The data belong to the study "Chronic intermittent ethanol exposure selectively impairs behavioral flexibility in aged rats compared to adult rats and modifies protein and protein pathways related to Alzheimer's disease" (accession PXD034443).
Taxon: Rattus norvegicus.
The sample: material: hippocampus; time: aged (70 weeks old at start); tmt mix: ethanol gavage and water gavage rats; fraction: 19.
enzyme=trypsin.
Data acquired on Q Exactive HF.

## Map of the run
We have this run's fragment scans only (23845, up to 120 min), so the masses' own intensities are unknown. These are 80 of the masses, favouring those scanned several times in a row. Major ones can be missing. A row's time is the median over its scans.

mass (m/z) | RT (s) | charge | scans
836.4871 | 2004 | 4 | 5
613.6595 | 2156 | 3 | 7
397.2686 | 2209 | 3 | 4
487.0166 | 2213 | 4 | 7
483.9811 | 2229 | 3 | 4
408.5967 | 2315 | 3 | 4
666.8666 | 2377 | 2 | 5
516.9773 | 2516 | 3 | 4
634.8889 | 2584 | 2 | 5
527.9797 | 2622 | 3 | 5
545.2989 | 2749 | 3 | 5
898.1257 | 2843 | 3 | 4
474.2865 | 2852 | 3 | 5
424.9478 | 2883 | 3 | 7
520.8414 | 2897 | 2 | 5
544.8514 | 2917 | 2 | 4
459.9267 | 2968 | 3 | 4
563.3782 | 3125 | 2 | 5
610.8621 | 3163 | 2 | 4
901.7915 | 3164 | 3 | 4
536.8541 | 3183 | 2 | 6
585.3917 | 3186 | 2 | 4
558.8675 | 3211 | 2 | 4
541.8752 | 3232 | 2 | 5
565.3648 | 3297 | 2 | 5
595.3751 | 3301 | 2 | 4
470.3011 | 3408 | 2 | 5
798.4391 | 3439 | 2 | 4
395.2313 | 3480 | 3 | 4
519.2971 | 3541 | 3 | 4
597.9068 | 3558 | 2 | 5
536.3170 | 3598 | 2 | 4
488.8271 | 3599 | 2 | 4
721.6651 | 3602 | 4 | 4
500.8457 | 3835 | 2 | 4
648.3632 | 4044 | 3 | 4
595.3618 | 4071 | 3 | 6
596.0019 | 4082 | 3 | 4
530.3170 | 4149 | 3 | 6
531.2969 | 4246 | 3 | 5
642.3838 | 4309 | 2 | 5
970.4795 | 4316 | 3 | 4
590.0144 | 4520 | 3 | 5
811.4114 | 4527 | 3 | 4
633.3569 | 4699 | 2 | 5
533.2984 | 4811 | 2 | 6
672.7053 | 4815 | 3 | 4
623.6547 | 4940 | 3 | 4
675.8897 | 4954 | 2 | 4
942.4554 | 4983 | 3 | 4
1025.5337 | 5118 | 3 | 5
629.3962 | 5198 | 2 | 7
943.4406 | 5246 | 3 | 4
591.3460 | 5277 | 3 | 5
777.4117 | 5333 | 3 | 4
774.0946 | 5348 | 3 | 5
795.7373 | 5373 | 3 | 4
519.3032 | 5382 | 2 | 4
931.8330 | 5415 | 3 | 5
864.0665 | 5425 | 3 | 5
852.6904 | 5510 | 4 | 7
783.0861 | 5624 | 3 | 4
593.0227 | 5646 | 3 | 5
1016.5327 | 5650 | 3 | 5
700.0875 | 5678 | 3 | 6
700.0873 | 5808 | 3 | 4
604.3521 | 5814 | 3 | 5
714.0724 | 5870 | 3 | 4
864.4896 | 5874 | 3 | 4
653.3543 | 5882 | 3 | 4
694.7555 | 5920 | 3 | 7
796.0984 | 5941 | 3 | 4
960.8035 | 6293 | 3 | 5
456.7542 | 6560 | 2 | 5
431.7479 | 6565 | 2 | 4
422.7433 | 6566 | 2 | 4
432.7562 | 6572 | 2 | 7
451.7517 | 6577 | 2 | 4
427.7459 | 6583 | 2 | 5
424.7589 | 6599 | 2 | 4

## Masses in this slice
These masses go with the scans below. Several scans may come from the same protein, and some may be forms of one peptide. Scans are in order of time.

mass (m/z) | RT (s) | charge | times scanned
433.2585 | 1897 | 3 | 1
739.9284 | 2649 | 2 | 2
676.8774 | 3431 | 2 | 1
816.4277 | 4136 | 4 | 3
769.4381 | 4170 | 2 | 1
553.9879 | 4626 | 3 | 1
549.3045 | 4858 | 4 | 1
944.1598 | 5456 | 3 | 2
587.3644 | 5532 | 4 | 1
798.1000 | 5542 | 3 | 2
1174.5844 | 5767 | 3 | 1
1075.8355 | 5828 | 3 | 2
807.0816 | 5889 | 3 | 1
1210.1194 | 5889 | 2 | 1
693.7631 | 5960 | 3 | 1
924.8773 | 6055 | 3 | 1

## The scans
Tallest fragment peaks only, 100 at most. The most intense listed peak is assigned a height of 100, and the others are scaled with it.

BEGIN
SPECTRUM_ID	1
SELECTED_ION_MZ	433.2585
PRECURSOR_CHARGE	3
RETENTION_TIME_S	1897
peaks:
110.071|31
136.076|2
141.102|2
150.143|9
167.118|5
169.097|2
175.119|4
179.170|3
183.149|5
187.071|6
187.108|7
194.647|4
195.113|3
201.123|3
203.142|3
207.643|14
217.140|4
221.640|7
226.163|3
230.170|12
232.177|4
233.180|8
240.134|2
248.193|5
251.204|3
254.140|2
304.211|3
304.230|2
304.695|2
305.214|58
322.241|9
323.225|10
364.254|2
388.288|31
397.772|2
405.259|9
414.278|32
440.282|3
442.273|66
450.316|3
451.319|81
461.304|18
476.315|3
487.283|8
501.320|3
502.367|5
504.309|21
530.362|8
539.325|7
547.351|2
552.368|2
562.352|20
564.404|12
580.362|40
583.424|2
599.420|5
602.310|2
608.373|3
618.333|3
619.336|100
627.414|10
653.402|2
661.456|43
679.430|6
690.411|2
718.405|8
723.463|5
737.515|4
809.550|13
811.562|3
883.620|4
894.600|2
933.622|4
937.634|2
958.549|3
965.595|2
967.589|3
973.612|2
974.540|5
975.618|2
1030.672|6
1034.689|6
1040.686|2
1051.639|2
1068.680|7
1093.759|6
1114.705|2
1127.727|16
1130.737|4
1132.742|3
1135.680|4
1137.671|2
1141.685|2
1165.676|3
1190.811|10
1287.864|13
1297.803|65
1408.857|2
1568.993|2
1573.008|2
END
Potential peptides: {"(tmtpro)-AGADVEK(tmtpro)": "highly likely, 90%"}
Source protein: Urocanate hydratase (Uroc1, D3ZIC2)
Labelled peaks:
m/z 226.163: y1++
m/z 305.214: cleaved tag
m/z 451.319: y1+
m/z 476.315: a3+
m/z 504.309: b3+
m/z 562.352: y2-H2O+
m/z 580.362: y2+
m/z 619.336: b4+
m/z 679.430: y3+
m/z 690.411: a5+
m/z 718.405: b5+

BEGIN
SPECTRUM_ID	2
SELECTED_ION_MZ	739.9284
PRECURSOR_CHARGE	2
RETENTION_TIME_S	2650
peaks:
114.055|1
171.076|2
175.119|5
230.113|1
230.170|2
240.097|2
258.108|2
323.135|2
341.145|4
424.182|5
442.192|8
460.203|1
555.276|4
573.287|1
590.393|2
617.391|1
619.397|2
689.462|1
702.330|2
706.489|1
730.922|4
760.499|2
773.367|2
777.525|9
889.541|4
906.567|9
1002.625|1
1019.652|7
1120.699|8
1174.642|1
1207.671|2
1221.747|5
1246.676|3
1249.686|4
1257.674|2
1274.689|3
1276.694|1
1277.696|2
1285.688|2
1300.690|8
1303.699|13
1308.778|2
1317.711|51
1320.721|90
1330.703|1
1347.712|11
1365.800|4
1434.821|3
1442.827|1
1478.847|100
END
Potential peptides: {"(ac)-AGSTTIEAVK(tmtpro)R": "almost certain, 99%"}
Source protein: Tropomyosin alpha-3 chain (Tpm3, Q63610)
Labelled peaks:
m/z 114.055: b1+
m/z 171.076: b2+
m/z 175.119: y1+
m/z 230.113: a3+
m/z 240.097: b3-H2O+
m/z 258.108: b3+
m/z 341.145: b4-H2O+
m/z 442.192: b5-H2O+
m/z 460.203: b5+
m/z 555.276: b6-H2O+
m/z 573.287: b6+
m/z 590.393: y2-NH3+
m/z 689.462: y3-NH3+
m/z 702.330: b7+
m/z 706.489: y3+
m/z 730.922: precursor-H2O++
m/z 760.499: y4-NH3+
m/z 773.367: b8+
m/z 777.525: y4+
m/z 889.541: y5-NH3+
m/z 906.567: y5+
m/z 1002.625: y6-NH3+
m/z 1019.652: y6+
m/z 1120.699: y7+
m/z 1221.747: y8+
m/z 1308.778: y9+
m/z 1365.800: y10+
m/z 1478.847: precursor+

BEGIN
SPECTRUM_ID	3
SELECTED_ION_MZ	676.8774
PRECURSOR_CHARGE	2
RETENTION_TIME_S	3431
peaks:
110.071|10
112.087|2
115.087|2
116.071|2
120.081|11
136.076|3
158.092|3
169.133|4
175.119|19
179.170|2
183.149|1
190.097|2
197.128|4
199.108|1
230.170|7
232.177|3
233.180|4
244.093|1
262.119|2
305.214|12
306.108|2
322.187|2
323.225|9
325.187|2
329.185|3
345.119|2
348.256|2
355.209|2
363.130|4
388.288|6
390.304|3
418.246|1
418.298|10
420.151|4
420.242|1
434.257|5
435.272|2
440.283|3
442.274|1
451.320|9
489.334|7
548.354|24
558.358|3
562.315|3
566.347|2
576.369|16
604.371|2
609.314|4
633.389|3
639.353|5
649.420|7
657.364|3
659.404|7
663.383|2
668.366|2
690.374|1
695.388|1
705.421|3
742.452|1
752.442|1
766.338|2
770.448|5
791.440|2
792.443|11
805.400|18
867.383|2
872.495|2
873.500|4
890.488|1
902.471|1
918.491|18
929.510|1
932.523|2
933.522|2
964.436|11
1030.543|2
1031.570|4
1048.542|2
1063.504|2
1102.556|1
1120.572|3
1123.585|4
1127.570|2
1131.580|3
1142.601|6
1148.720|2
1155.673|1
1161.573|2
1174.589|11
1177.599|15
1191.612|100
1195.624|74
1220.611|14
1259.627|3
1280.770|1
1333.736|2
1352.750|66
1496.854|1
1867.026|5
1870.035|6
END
Potential peptides: {"(tmtpro)-EQQDLLFR": "almost certain, 99%"}
Source protein: Sorting nexin 14 (Snx14, A0A8I6AT69)
Labelled peaks:
m/z 112.087: immonium R-NH3
m/z 120.081: immonium F
m/z 158.092: y1-NH3+
m/z 175.119: y1+
m/z 305.214: cleaved tag
m/z 322.187: y2+
m/z 418.246: y3-NH3+
m/z 434.257: b1+
m/z 435.272: y3+
m/z 548.354: y4+
m/z 562.315: b2+
m/z 663.383: y5+
m/z 668.366: precursor-NH3++
m/z 690.374: b3+
m/z 791.440: y6+
m/z 805.400: b4+
m/z 890.488: a5+
m/z 902.471: y7-NH3+
m/z 918.491: b5+
m/z 1031.570: b6+
m/z 1352.750: precursor+

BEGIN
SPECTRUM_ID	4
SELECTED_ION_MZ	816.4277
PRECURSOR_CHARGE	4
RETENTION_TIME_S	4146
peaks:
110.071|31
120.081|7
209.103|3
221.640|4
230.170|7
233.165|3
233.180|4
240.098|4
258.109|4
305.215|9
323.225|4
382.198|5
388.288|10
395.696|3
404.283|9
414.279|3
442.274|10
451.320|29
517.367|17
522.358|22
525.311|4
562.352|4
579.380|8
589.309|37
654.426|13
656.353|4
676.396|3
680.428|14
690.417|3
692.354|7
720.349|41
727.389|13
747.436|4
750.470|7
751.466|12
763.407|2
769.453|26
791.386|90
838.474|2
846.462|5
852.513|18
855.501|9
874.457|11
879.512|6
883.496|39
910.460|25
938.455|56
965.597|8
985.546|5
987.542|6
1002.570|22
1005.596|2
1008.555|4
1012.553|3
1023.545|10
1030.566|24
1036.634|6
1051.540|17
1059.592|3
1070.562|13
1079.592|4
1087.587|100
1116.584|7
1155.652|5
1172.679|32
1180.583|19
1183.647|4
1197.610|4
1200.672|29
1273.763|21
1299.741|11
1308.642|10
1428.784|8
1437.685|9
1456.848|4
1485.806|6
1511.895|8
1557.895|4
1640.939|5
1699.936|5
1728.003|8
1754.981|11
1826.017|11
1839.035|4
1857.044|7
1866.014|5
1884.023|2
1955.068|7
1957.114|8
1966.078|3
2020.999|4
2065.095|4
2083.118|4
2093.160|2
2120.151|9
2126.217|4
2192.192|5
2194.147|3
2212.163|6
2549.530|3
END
Potential peptides: {"(tmtpro)-HM(ox)MAFIEQEANEK(tmtpro)AEEIDAK(tmtpro)": "highly likely, 95%"}
Source protein: V-type proton ATPase subunit E 1 (Atp6v1e1, Q6PCU2)
Labelled peaks:
m/z 110.071: immonium H
m/z 120.081: immonium F
m/z 221.640: b1++
m/z 240.098: internal EQ-H2O
m/z 258.109: internal EQ
m/z 305.215: cleaved tag
m/z 414.279: a1+
m/z 442.274: b1+
m/z 451.320: y1+
m/z 522.358: y2+
m/z 525.311: b2-CH4SO+
m/z 562.352: internal EK(tmtpro)
m/z 589.309: b2+
m/z 656.353: b3-CH4SO+
m/z 676.396: internal NEK(tmtpro)
m/z 692.354: a3+
m/z 720.349: b3+
m/z 727.389: b4-CH4SO+
m/z 747.436: internal ANEK(tmtpro)
m/z 750.470: y4+
m/z 791.386: b4+
m/z 874.457: b5-CH4SO+
m/z 879.512: y5+
m/z 910.460: a5+
m/z 938.455: b5+
m/z 987.542: b6-CH4SO+
m/z 1008.555: y6+
m/z 1023.545: a6+
m/z 1051.540: b6+
m/z 1079.592: y7+
m/z 1116.584: b7-CH4SO+
m/z 1180.583: b7+
m/z 1308.642: b8+
m/z 1437.685: b9+
m/z 1511.895: y8+
m/z 1640.939: y9+
m/z 1754.981: y10+
m/z 1826.017: y11+
m/z 1955.068: y12+
m/z 2065.095: y13-H2O+
m/z 2083.118: y13+
m/z 2194.147: y14-H2O+
m/z 2212.163: y14+

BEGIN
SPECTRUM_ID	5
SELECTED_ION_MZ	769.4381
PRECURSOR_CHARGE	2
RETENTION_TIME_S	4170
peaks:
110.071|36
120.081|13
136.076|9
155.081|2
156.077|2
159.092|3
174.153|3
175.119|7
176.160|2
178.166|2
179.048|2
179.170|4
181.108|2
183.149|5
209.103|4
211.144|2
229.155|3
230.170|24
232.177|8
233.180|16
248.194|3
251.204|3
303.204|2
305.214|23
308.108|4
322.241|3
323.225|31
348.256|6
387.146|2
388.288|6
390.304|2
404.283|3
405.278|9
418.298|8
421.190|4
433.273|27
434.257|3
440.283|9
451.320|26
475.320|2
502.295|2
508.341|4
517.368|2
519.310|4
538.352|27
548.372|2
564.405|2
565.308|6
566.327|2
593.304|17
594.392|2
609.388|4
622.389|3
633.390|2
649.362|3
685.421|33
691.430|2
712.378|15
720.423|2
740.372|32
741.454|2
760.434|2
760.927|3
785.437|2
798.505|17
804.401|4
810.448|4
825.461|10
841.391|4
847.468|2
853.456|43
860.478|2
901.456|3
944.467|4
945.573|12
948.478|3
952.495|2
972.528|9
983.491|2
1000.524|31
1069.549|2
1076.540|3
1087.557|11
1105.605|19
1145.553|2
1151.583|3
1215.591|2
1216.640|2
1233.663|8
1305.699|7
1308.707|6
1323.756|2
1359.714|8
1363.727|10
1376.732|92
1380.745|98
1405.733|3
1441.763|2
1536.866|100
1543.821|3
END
Potential peptides: {"(tmtpro)-QC(cam)FLFSK(tmtpro)": "almost certain, 99%"}
Source protein: Ras-specific guanine nucleotide-releasing factor 1 (Rasgrf1, P28818)
Labelled peaks:
m/z 120.081: immonium F
m/z 305.214: cleaved tag
m/z 405.278: a1+
m/z 421.190: internal C(cam)FL
m/z 433.273: b1+
m/z 451.320: y1+
m/z 538.352: y2+
m/z 565.308: a2+
m/z 593.304: b2+
m/z 685.421: y3+
m/z 712.378: a3+
m/z 740.372: b3+
m/z 760.434: precursor-H2O++
m/z 760.927: precursor-NH3++
m/z 798.505: y4+
m/z 825.461: a4+
m/z 853.456: b4+
m/z 945.573: y5+
m/z 972.528: a5+
m/z 983.491: b5-NH3+
m/z 1000.524: b5+
m/z 1069.549: b6-H2O+
m/z 1087.557: b6+
m/z 1105.605: y6+

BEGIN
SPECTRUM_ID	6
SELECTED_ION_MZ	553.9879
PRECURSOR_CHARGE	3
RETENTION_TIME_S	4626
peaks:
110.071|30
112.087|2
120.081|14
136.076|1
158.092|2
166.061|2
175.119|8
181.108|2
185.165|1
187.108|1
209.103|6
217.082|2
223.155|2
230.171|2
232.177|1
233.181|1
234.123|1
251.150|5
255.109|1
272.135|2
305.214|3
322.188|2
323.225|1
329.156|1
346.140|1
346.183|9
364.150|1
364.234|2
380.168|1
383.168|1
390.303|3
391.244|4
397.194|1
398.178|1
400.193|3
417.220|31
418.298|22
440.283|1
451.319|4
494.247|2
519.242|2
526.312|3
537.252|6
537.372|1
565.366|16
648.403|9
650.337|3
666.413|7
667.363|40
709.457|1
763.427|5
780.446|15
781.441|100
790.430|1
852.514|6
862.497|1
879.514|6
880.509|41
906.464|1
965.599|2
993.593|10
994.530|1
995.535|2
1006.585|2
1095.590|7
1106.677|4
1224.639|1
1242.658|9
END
Potential peptides: {"(tmtpro)-LFTDVLLHAGNR": "almost certain, 99%"}
Source protein: Nuclear restricted protein in brain (Enc1, A0A8I5Y5L9)
Labelled peaks:
m/z 110.071: immonium H
m/z 112.087: immonium R-NH3
m/z 120.081: immonium F
m/z 158.092: y1-NH3+
m/z 175.119: y1+
m/z 181.108: internal HA-CO
m/z 209.103: internal HA
m/z 217.082: internal TD
m/z 223.155: internal LH-CO
m/z 251.150: internal LH
m/z 272.135: y2-NH3+
m/z 305.214: cleaved tag
m/z 322.188: internal LHA
m/z 329.156: y3-NH3+
m/z 346.140: internal FTD-H2O
m/z 346.183: y3+
m/z 364.150: internal FTD
m/z 364.234: internal LLH
m/z 380.168: internal HAGN
m/z 390.303: a1+
m/z 400.193: y4-NH3+
m/z 417.220: y4+
m/z 418.298: b1+
m/z 537.252: y5-NH3+
m/z 537.372: a2+
m/z 565.366: b2+
m/z 648.403: b3-H2O+
m/z 650.337: y6-NH3+
m/z 666.413: b3+
m/z 667.363: y6+
m/z 763.427: b4-H2O+
m/z 780.446: y7+
m/z 781.441: b4+
m/z 852.514: a5+
m/z 862.497: b5-H2O+
m/z 879.514: y8+
m/z 880.509: b5+
m/z 965.599: a6+
m/z 993.593: b6+
m/z 1095.590: y10+
m/z 1106.677: b7+
m/z 1224.639: y11-H2O+
m/z 1242.658: y11+

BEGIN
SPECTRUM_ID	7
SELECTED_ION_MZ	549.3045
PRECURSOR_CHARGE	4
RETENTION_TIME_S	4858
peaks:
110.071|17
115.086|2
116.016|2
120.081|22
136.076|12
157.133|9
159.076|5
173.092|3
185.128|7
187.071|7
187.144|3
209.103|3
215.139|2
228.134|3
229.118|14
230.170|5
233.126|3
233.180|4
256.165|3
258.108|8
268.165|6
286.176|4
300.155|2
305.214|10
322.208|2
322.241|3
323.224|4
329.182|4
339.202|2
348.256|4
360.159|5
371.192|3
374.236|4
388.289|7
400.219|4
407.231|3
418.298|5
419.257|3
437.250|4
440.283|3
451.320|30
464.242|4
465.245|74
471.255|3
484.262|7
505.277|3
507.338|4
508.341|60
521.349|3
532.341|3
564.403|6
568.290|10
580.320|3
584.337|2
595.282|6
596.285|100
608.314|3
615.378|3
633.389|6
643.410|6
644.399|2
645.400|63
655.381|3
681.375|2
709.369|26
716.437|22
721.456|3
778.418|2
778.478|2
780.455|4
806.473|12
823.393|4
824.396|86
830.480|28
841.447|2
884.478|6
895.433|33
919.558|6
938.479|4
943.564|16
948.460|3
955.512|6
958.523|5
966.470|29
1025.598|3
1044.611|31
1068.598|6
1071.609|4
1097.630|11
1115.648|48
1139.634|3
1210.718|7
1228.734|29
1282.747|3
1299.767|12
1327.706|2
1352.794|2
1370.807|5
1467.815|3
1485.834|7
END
Potential peptides: {"(tmtpro)-C(cam)MLDAALATLNAHGK(tmtpro)": "almost certain, 99%"}
Source protein: Stalled ribosome sensor GCN1 (Gcn1, F1LRI5)
Labelled peaks:
m/z 110.071: immonium H
m/z 157.133: internal AL-CO
m/z 159.076: internal DA-CO
m/z 173.092: internal AT
m/z 185.128: internal AL
m/z 187.071: internal DA
m/z 187.144: internal TL-CO
m/z 209.103: internal AH
m/z 215.139: internal TL
m/z 228.134: internal LN
m/z 229.118: internal LD
m/z 256.165: internal AAL
m/z 258.108: internal DAA
m/z 268.165: internal LAT-H2O
m/z 286.176: internal LAT
m/z 300.155: internal LDA
m/z 305.214: cleaved tag
m/z 329.182: internal TLN
m/z 360.159: internal MLD
m/z 371.192: internal LDAA
m/z 400.219: internal ATLN
m/z 407.231: y5-NH3++
m/z 437.250: a1+
m/z 451.320: y1+
m/z 465.245: b1+
m/z 508.341: y2+
m/z 568.290: a2+
m/z 596.285: b2+
m/z 645.400: y3+
m/z 681.375: a3+
m/z 709.369: b3+
m/z 716.437: y4+
m/z 824.396: b4+
m/z 830.480: y5+
m/z 895.433: b5+
m/z 938.479: a6+
m/z 943.564: y6+
m/z 948.460: b6-H2O+
m/z 966.470: b6+
m/z 1044.611: y7+
m/z 1097.630: y8-H2O+
m/z 1115.648: y8+
m/z 1210.718: y9-H2O+
m/z 1228.734: y9+
m/z 1282.747: y10-NH3+
m/z 1299.767: y10+
m/z 1352.794: y11-H2O+
m/z 1370.807: y11+
m/z 1467.815: y12-H2O+
m/z 1485.834: y12+

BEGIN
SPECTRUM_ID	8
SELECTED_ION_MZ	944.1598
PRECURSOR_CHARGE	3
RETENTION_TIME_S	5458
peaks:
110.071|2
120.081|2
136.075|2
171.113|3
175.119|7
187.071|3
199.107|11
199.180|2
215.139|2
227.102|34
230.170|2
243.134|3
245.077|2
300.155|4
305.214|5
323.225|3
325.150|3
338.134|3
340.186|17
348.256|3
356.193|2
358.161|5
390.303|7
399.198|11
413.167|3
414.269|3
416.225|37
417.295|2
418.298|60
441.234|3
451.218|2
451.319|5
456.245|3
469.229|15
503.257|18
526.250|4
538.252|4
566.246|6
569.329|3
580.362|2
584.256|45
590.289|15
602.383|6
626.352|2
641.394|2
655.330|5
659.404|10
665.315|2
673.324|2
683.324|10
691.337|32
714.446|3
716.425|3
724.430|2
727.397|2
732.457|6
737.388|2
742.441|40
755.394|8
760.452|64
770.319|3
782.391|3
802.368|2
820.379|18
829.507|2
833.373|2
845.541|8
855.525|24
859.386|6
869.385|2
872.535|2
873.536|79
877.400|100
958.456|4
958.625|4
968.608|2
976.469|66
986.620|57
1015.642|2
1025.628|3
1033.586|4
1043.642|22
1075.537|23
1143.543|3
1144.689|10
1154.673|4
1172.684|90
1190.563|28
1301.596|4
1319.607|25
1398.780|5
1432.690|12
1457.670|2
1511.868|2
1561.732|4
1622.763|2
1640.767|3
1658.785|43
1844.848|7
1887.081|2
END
Potential peptides: {"(tmtpro)-LPSGTLIGEPELEDVVGETSSPGSR": "almost certain, 99%"}
Source protein: Rab11 family-interacting protein 5 (Rab11fip5, A0A0G2K1W1)
Labelled peaks:
m/z 171.113: internal IG
m/z 175.119: y1+
m/z 187.071: internal GE
m/z 199.107: internal EP-CO
m/z 215.139: internal TL
m/z 227.102: internal EP
m/z 243.134: internal EL
m/z 245.077: internal ED
m/z 300.155: internal IGE
m/z 305.214: cleaved tag
m/z 340.186: internal PEL
m/z 358.161: internal LED
m/z 390.303: a1+
m/z 399.198: y4-NH3+
m/z 413.167: internal GEPE
m/z 416.225: y4+
m/z 418.298: b1+
m/z 456.245: internal PSGTL
m/z 469.229: internal EPEL
m/z 503.257: y5+
m/z 569.329: internal PSGTLI
m/z 584.256: internal PELED
m/z 590.289: y6+
m/z 602.383: b3+
m/z 641.394: b4-H2O+
m/z 659.404: b4+
m/z 673.324: y7-H2O+
m/z 683.324: internal PELEDV
m/z 691.337: y7+
m/z 732.457: a5+
m/z 742.441: b5-H2O+
m/z 760.452: b5+
m/z 802.368: y8-H2O+
m/z 820.379: y8+
m/z 845.541: a6+
m/z 855.525: b6-H2O+
m/z 859.386: y9-H2O+
m/z 873.536: b6+
m/z 877.400: y9+
m/z 958.456: y10-H2O+
m/z 958.625: a7+
m/z 968.608: b7-H2O+
m/z 976.469: y10+
m/z 986.620: b7+
m/z 1015.642: a8+
m/z 1025.628: b8-H2O+
m/z 1043.642: b8+
m/z 1075.537: y11+
m/z 1144.689: a9+
m/z 1154.673: b9-H2O+
m/z 1172.684: b9+
m/z 1190.563: y12+
m/z 1301.596: y13-H2O+
m/z 1319.607: y13+
m/z 1398.780: b11+
m/z 1432.690: y14+
m/z 1511.868: b12+
m/z 1561.732: y15+
m/z 1640.767: y16-H2O+
m/z 1658.785: y16+
m/z 1844.848: y18+

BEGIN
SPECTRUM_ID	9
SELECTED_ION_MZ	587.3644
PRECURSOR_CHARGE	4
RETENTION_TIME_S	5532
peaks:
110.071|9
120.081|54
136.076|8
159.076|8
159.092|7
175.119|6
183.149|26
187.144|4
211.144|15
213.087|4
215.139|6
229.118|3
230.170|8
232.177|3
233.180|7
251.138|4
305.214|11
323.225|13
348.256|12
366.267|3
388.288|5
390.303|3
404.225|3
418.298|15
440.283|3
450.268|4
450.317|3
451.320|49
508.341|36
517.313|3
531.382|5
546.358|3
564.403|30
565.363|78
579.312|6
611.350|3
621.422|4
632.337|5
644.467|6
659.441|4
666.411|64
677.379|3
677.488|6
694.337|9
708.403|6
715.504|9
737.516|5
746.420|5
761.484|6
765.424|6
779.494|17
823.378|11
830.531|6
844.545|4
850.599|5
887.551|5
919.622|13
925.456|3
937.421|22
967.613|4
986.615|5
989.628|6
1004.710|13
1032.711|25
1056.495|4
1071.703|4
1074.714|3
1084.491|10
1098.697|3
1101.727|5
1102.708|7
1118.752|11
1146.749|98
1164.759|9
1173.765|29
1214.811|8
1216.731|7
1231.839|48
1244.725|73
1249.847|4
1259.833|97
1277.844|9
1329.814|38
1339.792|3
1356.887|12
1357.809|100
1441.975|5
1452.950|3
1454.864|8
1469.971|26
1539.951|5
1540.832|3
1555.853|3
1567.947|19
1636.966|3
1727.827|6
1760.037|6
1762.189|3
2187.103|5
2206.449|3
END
Potential peptides: {"(tmtpro)-K(tmtpro)LS(ph)LNIPIITGGK(tmtpro)": "almost certain, 99%"}
Source protein: Ras-specific guanine nucleotide-releasing factor 1 (Rasgrf1, P28818)
Labelled peaks:
m/z 159.076: internal TG
m/z 183.149: internal IP-CO
m/z 187.144: internal IT-CO
m/z 211.144: internal IP
m/z 215.139: internal IT
m/z 305.214: cleaved tag
m/z 451.320: y1+
m/z 508.341: y2+
m/z 565.363: y3+
m/z 666.411: y4+
m/z 737.516: b1+
m/z 761.484: y5-H2O+
m/z 779.494: y5+
m/z 850.599: b2+
m/z 919.622: b3-H3PO4+
m/z 989.628: y7+
m/z 1032.711: b4-H3PO4+
m/z 1102.708: y8+
m/z 1146.749: b5-H3PO4+
m/z 1216.731: a5+
m/z 1244.725: b5+
m/z 1259.833: b6-H3PO4+
m/z 1329.814: a6+
m/z 1339.792: b6-H2O+
m/z 1356.887: b7-H3PO4+
m/z 1357.809: b6+
m/z 1454.864: b7+
m/z 1469.971: b8-H3PO4+
m/z 1539.951: a8+
m/z 1567.947: b8+

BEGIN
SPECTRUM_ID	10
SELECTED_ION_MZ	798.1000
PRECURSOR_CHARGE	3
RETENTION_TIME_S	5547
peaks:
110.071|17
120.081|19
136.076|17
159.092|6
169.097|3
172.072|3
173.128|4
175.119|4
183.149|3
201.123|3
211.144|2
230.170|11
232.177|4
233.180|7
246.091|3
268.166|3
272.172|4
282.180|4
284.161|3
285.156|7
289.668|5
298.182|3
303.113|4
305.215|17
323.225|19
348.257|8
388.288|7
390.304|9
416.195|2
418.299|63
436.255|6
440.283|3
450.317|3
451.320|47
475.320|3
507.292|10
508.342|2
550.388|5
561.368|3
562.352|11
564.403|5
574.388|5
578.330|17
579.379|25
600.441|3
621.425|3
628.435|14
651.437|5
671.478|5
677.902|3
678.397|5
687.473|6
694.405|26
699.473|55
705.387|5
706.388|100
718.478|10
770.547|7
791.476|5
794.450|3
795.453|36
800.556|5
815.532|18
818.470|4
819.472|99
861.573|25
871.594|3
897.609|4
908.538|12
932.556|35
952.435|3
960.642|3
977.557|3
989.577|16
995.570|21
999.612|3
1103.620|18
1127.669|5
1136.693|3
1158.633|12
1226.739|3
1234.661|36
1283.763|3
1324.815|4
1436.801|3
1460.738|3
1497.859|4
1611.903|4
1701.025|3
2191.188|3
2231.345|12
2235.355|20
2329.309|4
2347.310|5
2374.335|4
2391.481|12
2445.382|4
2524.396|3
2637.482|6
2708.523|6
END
Potential peptides: {"(tmtpro)-MAAQIIGNMYSLTDQK(tmtpro)": "almost certain, 99%"}
Source protein: Stalled ribosome sensor GCN1 (Gcn1, F1LRI5)
Labelled peaks:
m/z 136.076: immonium Y
m/z 172.072: internal GN
m/z 173.128: internal SL-CO
m/z 201.123: internal SL
m/z 246.091: internal NM
m/z 285.156: internal IGN
m/z 303.113: internal GNM
m/z 305.215: cleaved tag
m/z 416.195: internal IGNM
m/z 436.255: b1+
m/z 451.320: y1+
m/z 507.292: b2+
m/z 561.368: y2-H2O+
m/z 562.352: y2-NH3+
m/z 578.330: b3+
m/z 579.379: y2+
m/z 678.397: a4+
m/z 694.405: y3+
m/z 706.388: b4+
m/z 791.476: a5+
m/z 795.453: y4+
m/z 819.472: b5+
m/z 908.538: y5+
m/z 932.556: b6+
m/z 977.557: y6-H2O+
m/z 989.577: b7+
m/z 995.570: y6+
m/z 1103.620: b8+
m/z 1158.633: y7+
m/z 1234.661: b9+
m/z 1460.738: y10+

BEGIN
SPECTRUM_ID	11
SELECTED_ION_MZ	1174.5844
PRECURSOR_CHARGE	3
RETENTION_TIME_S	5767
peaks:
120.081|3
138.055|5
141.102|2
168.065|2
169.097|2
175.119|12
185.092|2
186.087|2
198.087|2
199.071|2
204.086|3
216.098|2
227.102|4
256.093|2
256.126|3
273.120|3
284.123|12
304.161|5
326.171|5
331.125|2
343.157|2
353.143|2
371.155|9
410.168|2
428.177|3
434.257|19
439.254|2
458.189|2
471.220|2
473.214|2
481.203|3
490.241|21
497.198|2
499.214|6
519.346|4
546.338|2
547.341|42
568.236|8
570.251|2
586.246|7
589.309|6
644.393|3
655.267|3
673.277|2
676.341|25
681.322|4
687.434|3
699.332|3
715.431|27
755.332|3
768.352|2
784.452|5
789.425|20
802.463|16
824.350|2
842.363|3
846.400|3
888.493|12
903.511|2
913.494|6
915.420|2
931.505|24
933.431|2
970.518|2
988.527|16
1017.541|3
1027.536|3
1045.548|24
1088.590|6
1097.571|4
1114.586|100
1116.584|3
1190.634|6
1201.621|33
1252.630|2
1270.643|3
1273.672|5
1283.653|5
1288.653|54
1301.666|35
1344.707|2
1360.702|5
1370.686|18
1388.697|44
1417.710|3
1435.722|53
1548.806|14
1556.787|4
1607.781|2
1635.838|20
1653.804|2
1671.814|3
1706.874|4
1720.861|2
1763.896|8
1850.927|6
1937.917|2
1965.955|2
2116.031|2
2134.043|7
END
Potential peptides: {"(tmtpro)-ELPASEGGAGQSPADSGASLFSSPEVLSVWER": "almost certain, 99%"}
Source protein: Rab11 family-interacting protein 5 (Rab11fip5, A0A0G2K1W1)
Labelled peaks:
m/z 120.081: immonium F
m/z 141.102: internal PA-CO
m/z 169.097: internal PA
m/z 175.119: y1+
m/z 185.092: internal SP
m/z 186.087: internal GQ
m/z 198.087: internal QS-H2O
m/z 216.098: internal QS
m/z 227.102: internal PE
m/z 273.120: internal GQS
m/z 284.123: internal PAD
m/z 304.161: y2+
m/z 326.171: internal PEV
m/z 331.125: internal SEGG
m/z 371.155: internal SPAD
m/z 428.177: internal PADSG
m/z 434.257: b1+
m/z 439.254: internal PEVL
m/z 473.214: y3-NH3+
m/z 490.241: y3+
m/z 499.214: internal PASEGG
m/z 519.346: a2+
m/z 547.341: b2+
m/z 589.309: y4+
m/z 644.393: b3+
m/z 676.341: y5+
m/z 687.434: a4+
m/z 715.431: b4+
m/z 784.452: b5-H2O+
m/z 789.425: y6+
m/z 802.463: b5+
m/z 888.493: y7+
m/z 903.511: a6+
m/z 913.494: b6-H2O+
m/z 931.505: b6+
m/z 970.518: b7-H2O+
m/z 988.527: b7+
m/z 1017.541: y8+
m/z 1027.536: b8-H2O+
m/z 1045.548: b8+
m/z 1088.590: a9+
m/z 1097.571: y9-NH3+
m/z 1114.586: y9+
m/z 1116.584: b9+
m/z 1201.621: y10+
m/z 1270.643: y11-H2O+
m/z 1273.672: a11+
m/z 1283.653: b11-H2O+
m/z 1288.653: y11+
m/z 1301.666: b11+
m/z 1360.702: a12+
m/z 1370.686: b12-H2O+
m/z 1388.697: b12+
m/z 1417.710: y12-H2O+
m/z 1435.722: y12+
m/z 1548.806: y13+
m/z 1556.787: b14+
m/z 1635.838: y14+
m/z 1653.804: b15-H2O+
m/z 1671.814: b15+
m/z 1706.874: y15+
m/z 1763.896: y16+
m/z 1850.927: y17+
m/z 1965.955: y18+
m/z 2116.031: y20-H2O+
m/z 2134.043: y20+

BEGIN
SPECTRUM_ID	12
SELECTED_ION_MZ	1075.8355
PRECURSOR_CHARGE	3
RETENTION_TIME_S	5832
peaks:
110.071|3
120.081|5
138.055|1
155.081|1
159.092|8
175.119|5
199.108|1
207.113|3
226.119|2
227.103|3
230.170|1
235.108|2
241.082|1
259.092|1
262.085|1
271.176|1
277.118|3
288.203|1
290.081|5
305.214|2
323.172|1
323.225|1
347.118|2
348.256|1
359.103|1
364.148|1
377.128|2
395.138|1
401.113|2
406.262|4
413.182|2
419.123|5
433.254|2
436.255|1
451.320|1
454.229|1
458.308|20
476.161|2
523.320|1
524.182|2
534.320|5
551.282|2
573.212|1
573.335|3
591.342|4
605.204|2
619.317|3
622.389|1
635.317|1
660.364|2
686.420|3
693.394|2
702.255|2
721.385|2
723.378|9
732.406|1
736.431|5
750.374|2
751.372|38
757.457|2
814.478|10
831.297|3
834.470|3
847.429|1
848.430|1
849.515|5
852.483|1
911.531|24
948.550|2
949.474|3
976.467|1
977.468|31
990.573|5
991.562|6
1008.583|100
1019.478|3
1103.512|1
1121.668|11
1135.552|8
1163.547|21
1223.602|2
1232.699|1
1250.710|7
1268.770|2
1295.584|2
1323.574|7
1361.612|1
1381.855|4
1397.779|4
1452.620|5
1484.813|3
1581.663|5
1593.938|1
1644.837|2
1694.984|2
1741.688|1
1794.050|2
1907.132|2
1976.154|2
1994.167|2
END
Potential peptides: {"(tmtpro)-TQGC(cam)PEWC(cam)EEC(cam)SFELPPGALDGLLR": "almost certain, 99%"}
Source protein: Rab11 family-interacting protein 5 (Rab11fip5, A0A0G2K1W1)
Labelled peaks:
m/z 120.081: immonium F
m/z 155.081: internal PG
m/z 159.092: immonium W
m/z 175.119: y1+
m/z 199.108: internal PE-CO
m/z 207.113: internal SF-CO
m/z 226.119: internal PGA
m/z 227.103: internal PE
m/z 235.108: internal SF
m/z 241.082: internal EE-H2O
m/z 259.092: internal EE
m/z 262.085: internal C(cam)E-CO
m/z 271.176: y2-NH3+
m/z 277.118: internal FE
m/z 288.203: y2+
m/z 290.081: internal C(cam)E
m/z 305.214: cleaved tag
m/z 323.172: internal PPGA
m/z 347.118: internal WC(cam)
m/z 364.148: internal SFE
m/z 377.128: internal C(cam)SF-H2O
m/z 395.138: internal C(cam)SF
m/z 401.113: internal C(cam)EE-H2O
m/z 406.262: b1+
m/z 413.182: internal PEW
m/z 419.123: internal C(cam)EE
m/z 436.255: internal PPGAL
m/z 454.229: internal PGALD
m/z 458.308: y4+
m/z 476.161: internal EWC(cam)
m/z 524.182: internal EC(cam)SF
m/z 534.320: b2+
m/z 551.282: internal PPGALD
m/z 573.212: internal C(cam)PEW
m/z 573.335: y5+
m/z 591.342: b3+
m/z 605.204: internal EWC(cam)E
m/z 686.420: y6+
m/z 702.255: internal PEWC(cam)E
m/z 723.378: a4+
m/z 751.372: b4+
m/z 757.457: y7+
m/z 814.478: y8+
m/z 831.297: internal PEWC(cam)EE
m/z 848.430: b5+
m/z 911.531: y9+
m/z 949.474: a6+
m/z 977.468: b6+
m/z 990.573: y10-H2O+
m/z 991.562: y10-NH3+
m/z 1008.583: y10+
m/z 1121.668: y11+
m/z 1135.552: a7+
m/z 1163.547: b7+
m/z 1232.699: y12-H2O+
m/z 1250.710: y12+
m/z 1295.584: a8+
m/z 1323.574: b8+
m/z 1397.779: y13+
m/z 1452.620: b9+
m/z 1484.813: y14+
m/z 1581.663: b10+
m/z 1644.837: y15+
m/z 1741.688: b11+

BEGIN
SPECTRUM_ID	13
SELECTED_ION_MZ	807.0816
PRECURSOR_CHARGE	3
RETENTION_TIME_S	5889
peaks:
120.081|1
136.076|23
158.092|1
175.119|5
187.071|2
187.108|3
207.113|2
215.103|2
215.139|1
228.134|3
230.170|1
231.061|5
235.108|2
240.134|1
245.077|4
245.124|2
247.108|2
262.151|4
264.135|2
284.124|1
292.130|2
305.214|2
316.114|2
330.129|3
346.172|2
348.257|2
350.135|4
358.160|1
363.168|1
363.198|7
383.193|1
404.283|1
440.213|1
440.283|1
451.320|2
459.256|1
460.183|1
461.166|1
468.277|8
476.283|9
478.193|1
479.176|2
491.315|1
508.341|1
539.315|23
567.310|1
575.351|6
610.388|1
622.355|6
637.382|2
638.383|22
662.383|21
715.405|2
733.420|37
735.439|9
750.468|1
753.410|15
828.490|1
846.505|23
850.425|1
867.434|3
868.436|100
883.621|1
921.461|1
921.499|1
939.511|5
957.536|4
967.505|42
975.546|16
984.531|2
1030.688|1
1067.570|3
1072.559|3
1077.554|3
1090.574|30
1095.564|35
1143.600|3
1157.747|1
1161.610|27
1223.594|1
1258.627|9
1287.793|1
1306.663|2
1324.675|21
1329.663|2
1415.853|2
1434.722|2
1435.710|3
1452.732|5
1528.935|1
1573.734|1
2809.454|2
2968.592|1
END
Potential peptides: {"(tmtpro)-YAVDDVQYADEIASVLTSR": "almost certain, 99%"}
Source protein: Xaa-Pro dipeptidase (Pepd, Q5I0D7)
Labelled peaks:
m/z 136.076: immonium Y
m/z 158.092: y1-NH3+
m/z 175.119: y1+
m/z 187.071: internal AD
m/z 187.108: internal SV
m/z 207.113: internal YA-CO
m/z 215.103: internal VD
m/z 215.139: internal LT
m/z 228.134: internal VQ
m/z 231.061: internal DD
m/z 235.108: internal YA
m/z 245.077: internal DE
m/z 245.124: y2-NH3+
m/z 262.151: y2+
m/z 264.135: internal QY-CO
m/z 292.130: internal QY
m/z 305.214: cleaved tag
m/z 316.114: internal ADE
m/z 330.129: internal VDD
m/z 346.172: y3-NH3+
m/z 350.135: internal YAD
m/z 358.160: internal DEI
m/z 363.168: internal QYA
m/z 363.198: y3+
m/z 440.283: a1+
m/z 459.256: y4-NH3+
m/z 468.277: b1+
m/z 476.283: y4+
m/z 478.193: internal QYAD
m/z 479.176: internal YADE
m/z 539.315: b2+
m/z 575.351: y5+
m/z 610.388: a3+
m/z 638.383: b3+
m/z 662.383: y6+
m/z 715.405: y7-H2O+
m/z 733.420: y7+
m/z 753.410: b4+
m/z 828.490: y8-H2O+
m/z 846.505: y8+
m/z 850.425: b5-H2O+
m/z 868.436: b5+
m/z 939.511: a6+
m/z 957.536: y9-H2O+
m/z 967.505: b6+
m/z 975.546: y9+
m/z 1067.570: a7+
m/z 1072.559: y10-H2O+
m/z 1077.554: b7-H2O+
m/z 1090.574: y10+
m/z 1095.564: b7+
m/z 1143.600: y11-H2O+
m/z 1161.610: y11+
m/z 1258.627: b8+
m/z 1306.663: y12-H2O+
m/z 1324.675: y12+
m/z 1329.663: b9+
m/z 1434.722: y13-H2O+
m/z 1435.710: y13-NH3+
m/z 1452.732: y13+
m/z 1573.734: b11+

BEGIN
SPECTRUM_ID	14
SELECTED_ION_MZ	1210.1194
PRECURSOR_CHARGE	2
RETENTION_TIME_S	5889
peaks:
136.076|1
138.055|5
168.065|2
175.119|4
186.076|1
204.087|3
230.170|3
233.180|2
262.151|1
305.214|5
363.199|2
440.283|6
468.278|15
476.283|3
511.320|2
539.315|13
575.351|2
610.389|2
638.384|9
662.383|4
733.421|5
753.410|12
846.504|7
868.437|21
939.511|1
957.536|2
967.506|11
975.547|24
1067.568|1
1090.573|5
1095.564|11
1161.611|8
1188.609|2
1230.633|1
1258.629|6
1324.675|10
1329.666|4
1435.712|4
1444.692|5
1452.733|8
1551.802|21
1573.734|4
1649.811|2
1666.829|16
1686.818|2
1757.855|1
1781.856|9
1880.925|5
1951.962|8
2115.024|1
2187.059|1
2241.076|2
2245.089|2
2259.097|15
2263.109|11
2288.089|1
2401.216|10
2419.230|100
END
The same neutral mass as scan 13, at another charge and at about the same time. Recurring here: scan 13's y6+, y7+, y8+, y9+, y10+, y11+, y12+ and y13+.
Potential peptides: {"(tmtpro)-YAVDDVQYADEIASVLTSR": "almost certain, 99%"}
Source protein: Xaa-Pro dipeptidase (Pepd, Q5I0D7)
Labelled peaks:
m/z 136.076: immonium Y
m/z 175.119: y1+
m/z 262.151: y2+
m/z 305.214: cleaved tag
m/z 363.199: y3+
m/z 440.283: a1+
m/z 468.278: b1+
m/z 476.283: y4+
m/z 511.320: a2+
m/z 539.315: b2+
m/z 575.351: y5+
m/z 610.389: a3+
m/z 638.384: b3+
m/z 662.383: y6+
m/z 733.421: y7+
m/z 753.410: b4+
m/z 846.504: y8+
m/z 868.437: b5+
m/z 939.511: a6+
m/z 957.536: y9-H2O+
m/z 967.506: b6+
m/z 975.547: y9+
m/z 1067.568: a7+
m/z 1090.573: y10+
m/z 1095.564: b7+
m/z 1161.611: y11+
m/z 1230.633: a8+
m/z 1258.629: b8+
m/z 1324.675: y12+
m/z 1329.666: b9+
m/z 1435.712: y13-NH3+
m/z 1444.692: b10+
m/z 1452.733: y13+
m/z 1551.802: y14+
m/z 1573.734: b11+
m/z 1649.811: y15-NH3+
m/z 1666.829: y15+
m/z 1686.818: b12+
m/z 1757.855: b13+
m/z 1781.856: y16+
m/z 1880.925: y17+
m/z 1951.962: y18+
m/z 2419.230: precursor+

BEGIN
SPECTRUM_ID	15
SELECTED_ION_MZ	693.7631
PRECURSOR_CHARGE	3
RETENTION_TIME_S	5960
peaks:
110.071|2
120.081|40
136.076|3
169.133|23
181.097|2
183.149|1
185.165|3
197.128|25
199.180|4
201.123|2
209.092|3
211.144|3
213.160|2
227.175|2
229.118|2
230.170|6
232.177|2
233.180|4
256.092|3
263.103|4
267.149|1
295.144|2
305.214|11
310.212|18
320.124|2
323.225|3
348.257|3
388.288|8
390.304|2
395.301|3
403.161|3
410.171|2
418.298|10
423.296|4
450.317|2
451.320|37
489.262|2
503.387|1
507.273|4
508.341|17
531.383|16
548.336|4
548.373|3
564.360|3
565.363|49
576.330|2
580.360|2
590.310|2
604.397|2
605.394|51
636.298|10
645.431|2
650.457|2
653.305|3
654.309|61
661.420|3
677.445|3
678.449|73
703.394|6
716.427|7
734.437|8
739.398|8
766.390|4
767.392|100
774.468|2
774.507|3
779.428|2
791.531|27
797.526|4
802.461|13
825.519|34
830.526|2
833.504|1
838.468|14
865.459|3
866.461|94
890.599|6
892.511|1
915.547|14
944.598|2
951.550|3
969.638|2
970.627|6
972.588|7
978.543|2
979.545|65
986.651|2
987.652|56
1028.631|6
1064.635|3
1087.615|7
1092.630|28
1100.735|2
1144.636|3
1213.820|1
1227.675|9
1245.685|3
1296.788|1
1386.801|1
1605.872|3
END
Potential peptides: {"(tmtpro)-DSM(ox)LVLLPVLLNK(tmtpro)": "almost certain, 99%"}
Source protein: Syntaxin binding protein 3 (Stxbp3, Q99PV2)
Labelled peaks:
m/z 169.133: internal PV-CO
m/z 183.149: internal LP-CO
m/z 185.165: internal LV-CO
m/z 197.128: internal PV
m/z 199.180: internal LL-CO
m/z 211.144: internal LP
m/z 213.160: internal LV
m/z 227.175: internal LL
m/z 305.214: cleaved tag
m/z 310.212: internal LPV
m/z 423.296: internal VLLP
m/z 451.320: y1+
m/z 489.262: b2-H2O+
m/z 507.273: b2+
m/z 548.336: y2-NH3+
m/z 565.363: y2+
m/z 590.310: b3-CH4SO+
m/z 636.298: b3-H2O+
m/z 654.309: b3+
m/z 661.420: y3-NH3+
m/z 678.449: y3+
m/z 703.394: b4-CH4SO+
m/z 739.398: a4+
m/z 767.392: b4+
m/z 774.507: y4-NH3+
m/z 791.531: y4+
m/z 802.461: b5-CH4SO+
m/z 830.526: y12++
m/z 838.468: a5+
m/z 866.461: b5+
m/z 890.599: y5+
m/z 915.547: b6-CH4SO+
m/z 951.550: a6+
m/z 970.627: y6-NH3+
m/z 979.545: b6+
m/z 987.652: y6+
m/z 1028.631: b7-CH4SO+
m/z 1064.635: a7+
m/z 1092.630: b7+
m/z 1100.735: y7+
m/z 1213.820: y8+
Probably co-isolated: (tmtpro)-LIFFFDGTVEPGK(tmtpro) (3+, m/z 693.40): y2+ 508.341, b2+ 531.383, y3+ 605.394, y4+ 734.437, b4+ 825.519, y5+ 833.504, b5+ 972.588, b6+ 1087.615, b7+ 1144.636, b8+ 1245.685

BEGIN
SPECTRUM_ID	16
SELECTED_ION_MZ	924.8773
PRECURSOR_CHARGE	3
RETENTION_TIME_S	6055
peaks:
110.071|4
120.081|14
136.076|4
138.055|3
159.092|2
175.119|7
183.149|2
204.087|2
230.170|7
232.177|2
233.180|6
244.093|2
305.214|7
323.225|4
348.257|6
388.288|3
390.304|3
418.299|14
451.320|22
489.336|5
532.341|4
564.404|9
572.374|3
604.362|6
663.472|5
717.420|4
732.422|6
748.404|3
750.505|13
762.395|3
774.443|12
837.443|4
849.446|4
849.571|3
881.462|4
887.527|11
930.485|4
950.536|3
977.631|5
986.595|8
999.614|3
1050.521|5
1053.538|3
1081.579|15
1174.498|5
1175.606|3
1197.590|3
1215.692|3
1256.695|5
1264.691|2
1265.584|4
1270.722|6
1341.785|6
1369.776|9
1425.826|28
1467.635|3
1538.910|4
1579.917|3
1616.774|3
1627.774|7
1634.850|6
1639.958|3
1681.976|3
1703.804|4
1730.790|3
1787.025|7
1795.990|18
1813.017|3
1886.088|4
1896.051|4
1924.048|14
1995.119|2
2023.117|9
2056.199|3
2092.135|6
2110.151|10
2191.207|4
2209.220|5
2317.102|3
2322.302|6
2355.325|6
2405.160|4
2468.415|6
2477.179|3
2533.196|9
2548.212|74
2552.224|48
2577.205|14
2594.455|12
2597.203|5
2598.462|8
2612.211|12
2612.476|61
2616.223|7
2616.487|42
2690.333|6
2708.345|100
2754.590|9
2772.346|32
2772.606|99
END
Potential peptides: not identified

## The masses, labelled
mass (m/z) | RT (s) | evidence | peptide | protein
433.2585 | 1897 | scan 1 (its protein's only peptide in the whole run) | (tmtpro)-AGADVEK(tmtpro) | Uroc1 (rests on one peptide)
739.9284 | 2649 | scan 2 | (ac)-AGSTTIEAVK(tmtpro)R | Tpm3
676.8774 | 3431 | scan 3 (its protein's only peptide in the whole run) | (tmtpro)-EQQDLLFR | Snx14 (rests on one peptide)
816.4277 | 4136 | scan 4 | (tmtpro)-HM(ox)MAFIEQEANEK(tmtpro)AEEIDAK(tmtpro) | Atp6v1e1
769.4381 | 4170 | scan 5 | (tmtpro)-QC(cam)FLFSK(tmtpro) | Rasgrf1
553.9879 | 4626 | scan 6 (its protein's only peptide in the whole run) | (tmtpro)-LFTDVLLHAGNR | Enc1 (rests on one peptide)
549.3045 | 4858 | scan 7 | (tmtpro)-C(cam)MLDAALATLNAHGK(tmtpro) | Gcn1
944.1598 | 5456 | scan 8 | (tmtpro)-LPSGTLIGEPELEDVVGETSSPGSR | Rab11fip5
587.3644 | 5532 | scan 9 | (tmtpro)-K(tmtpro)LS(ph)LNIPIITGGK(tmtpro) | Rasgrf1
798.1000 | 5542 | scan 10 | (tmtpro)-MAAQIIGNMYSLTDQK(tmtpro) | Gcn1
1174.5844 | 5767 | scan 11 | (tmtpro)-ELPASEGGAGQSPADSGASLFSSPEVLSVWER | Rab11fip5
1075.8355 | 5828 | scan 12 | (tmtpro)-TQGC(cam)PEWC(cam)EEC(cam)SFELPPGALDGLLR | Rab11fip5
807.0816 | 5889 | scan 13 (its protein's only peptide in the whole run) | (tmtpro)-YAVDDVQYADEIASVLTSR | Pepd (rests on one peptide)
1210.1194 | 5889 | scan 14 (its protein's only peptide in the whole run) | (tmtpro)-YAVDDVQYADEIASVLTSR | Pepd (rests on one peptide)
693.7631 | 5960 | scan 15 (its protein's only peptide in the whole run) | (tmtpro)-DSM(ox)LVLLPVLLNK(tmtpro) | Stxbp3 (rests on one peptide)
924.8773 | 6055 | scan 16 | unassigned | -

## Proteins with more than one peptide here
- Scans 5 and 9: 2 peptides of Ras-specific guanine nucleotide-releasing factor 1 (Rasgrf1, P28818). These scans cover residues 491-497 and 737-749 of its 1244 residues.
- Scans 7 and 10: 2 peptides of Stalled ribosome sensor GCN1 (Gcn1, F1LRI5). These scans cover residues 1275-1289 and 1634-1649 of its 2671 residues.
- Scans 8, 11 and 12: 3 peptides of Rab11 family-interacting protein 5 (Rab11fip5, A0A0G2K1W1). These scans cover residues 63-87, 751-782 and 949-973 of its 1317 residues.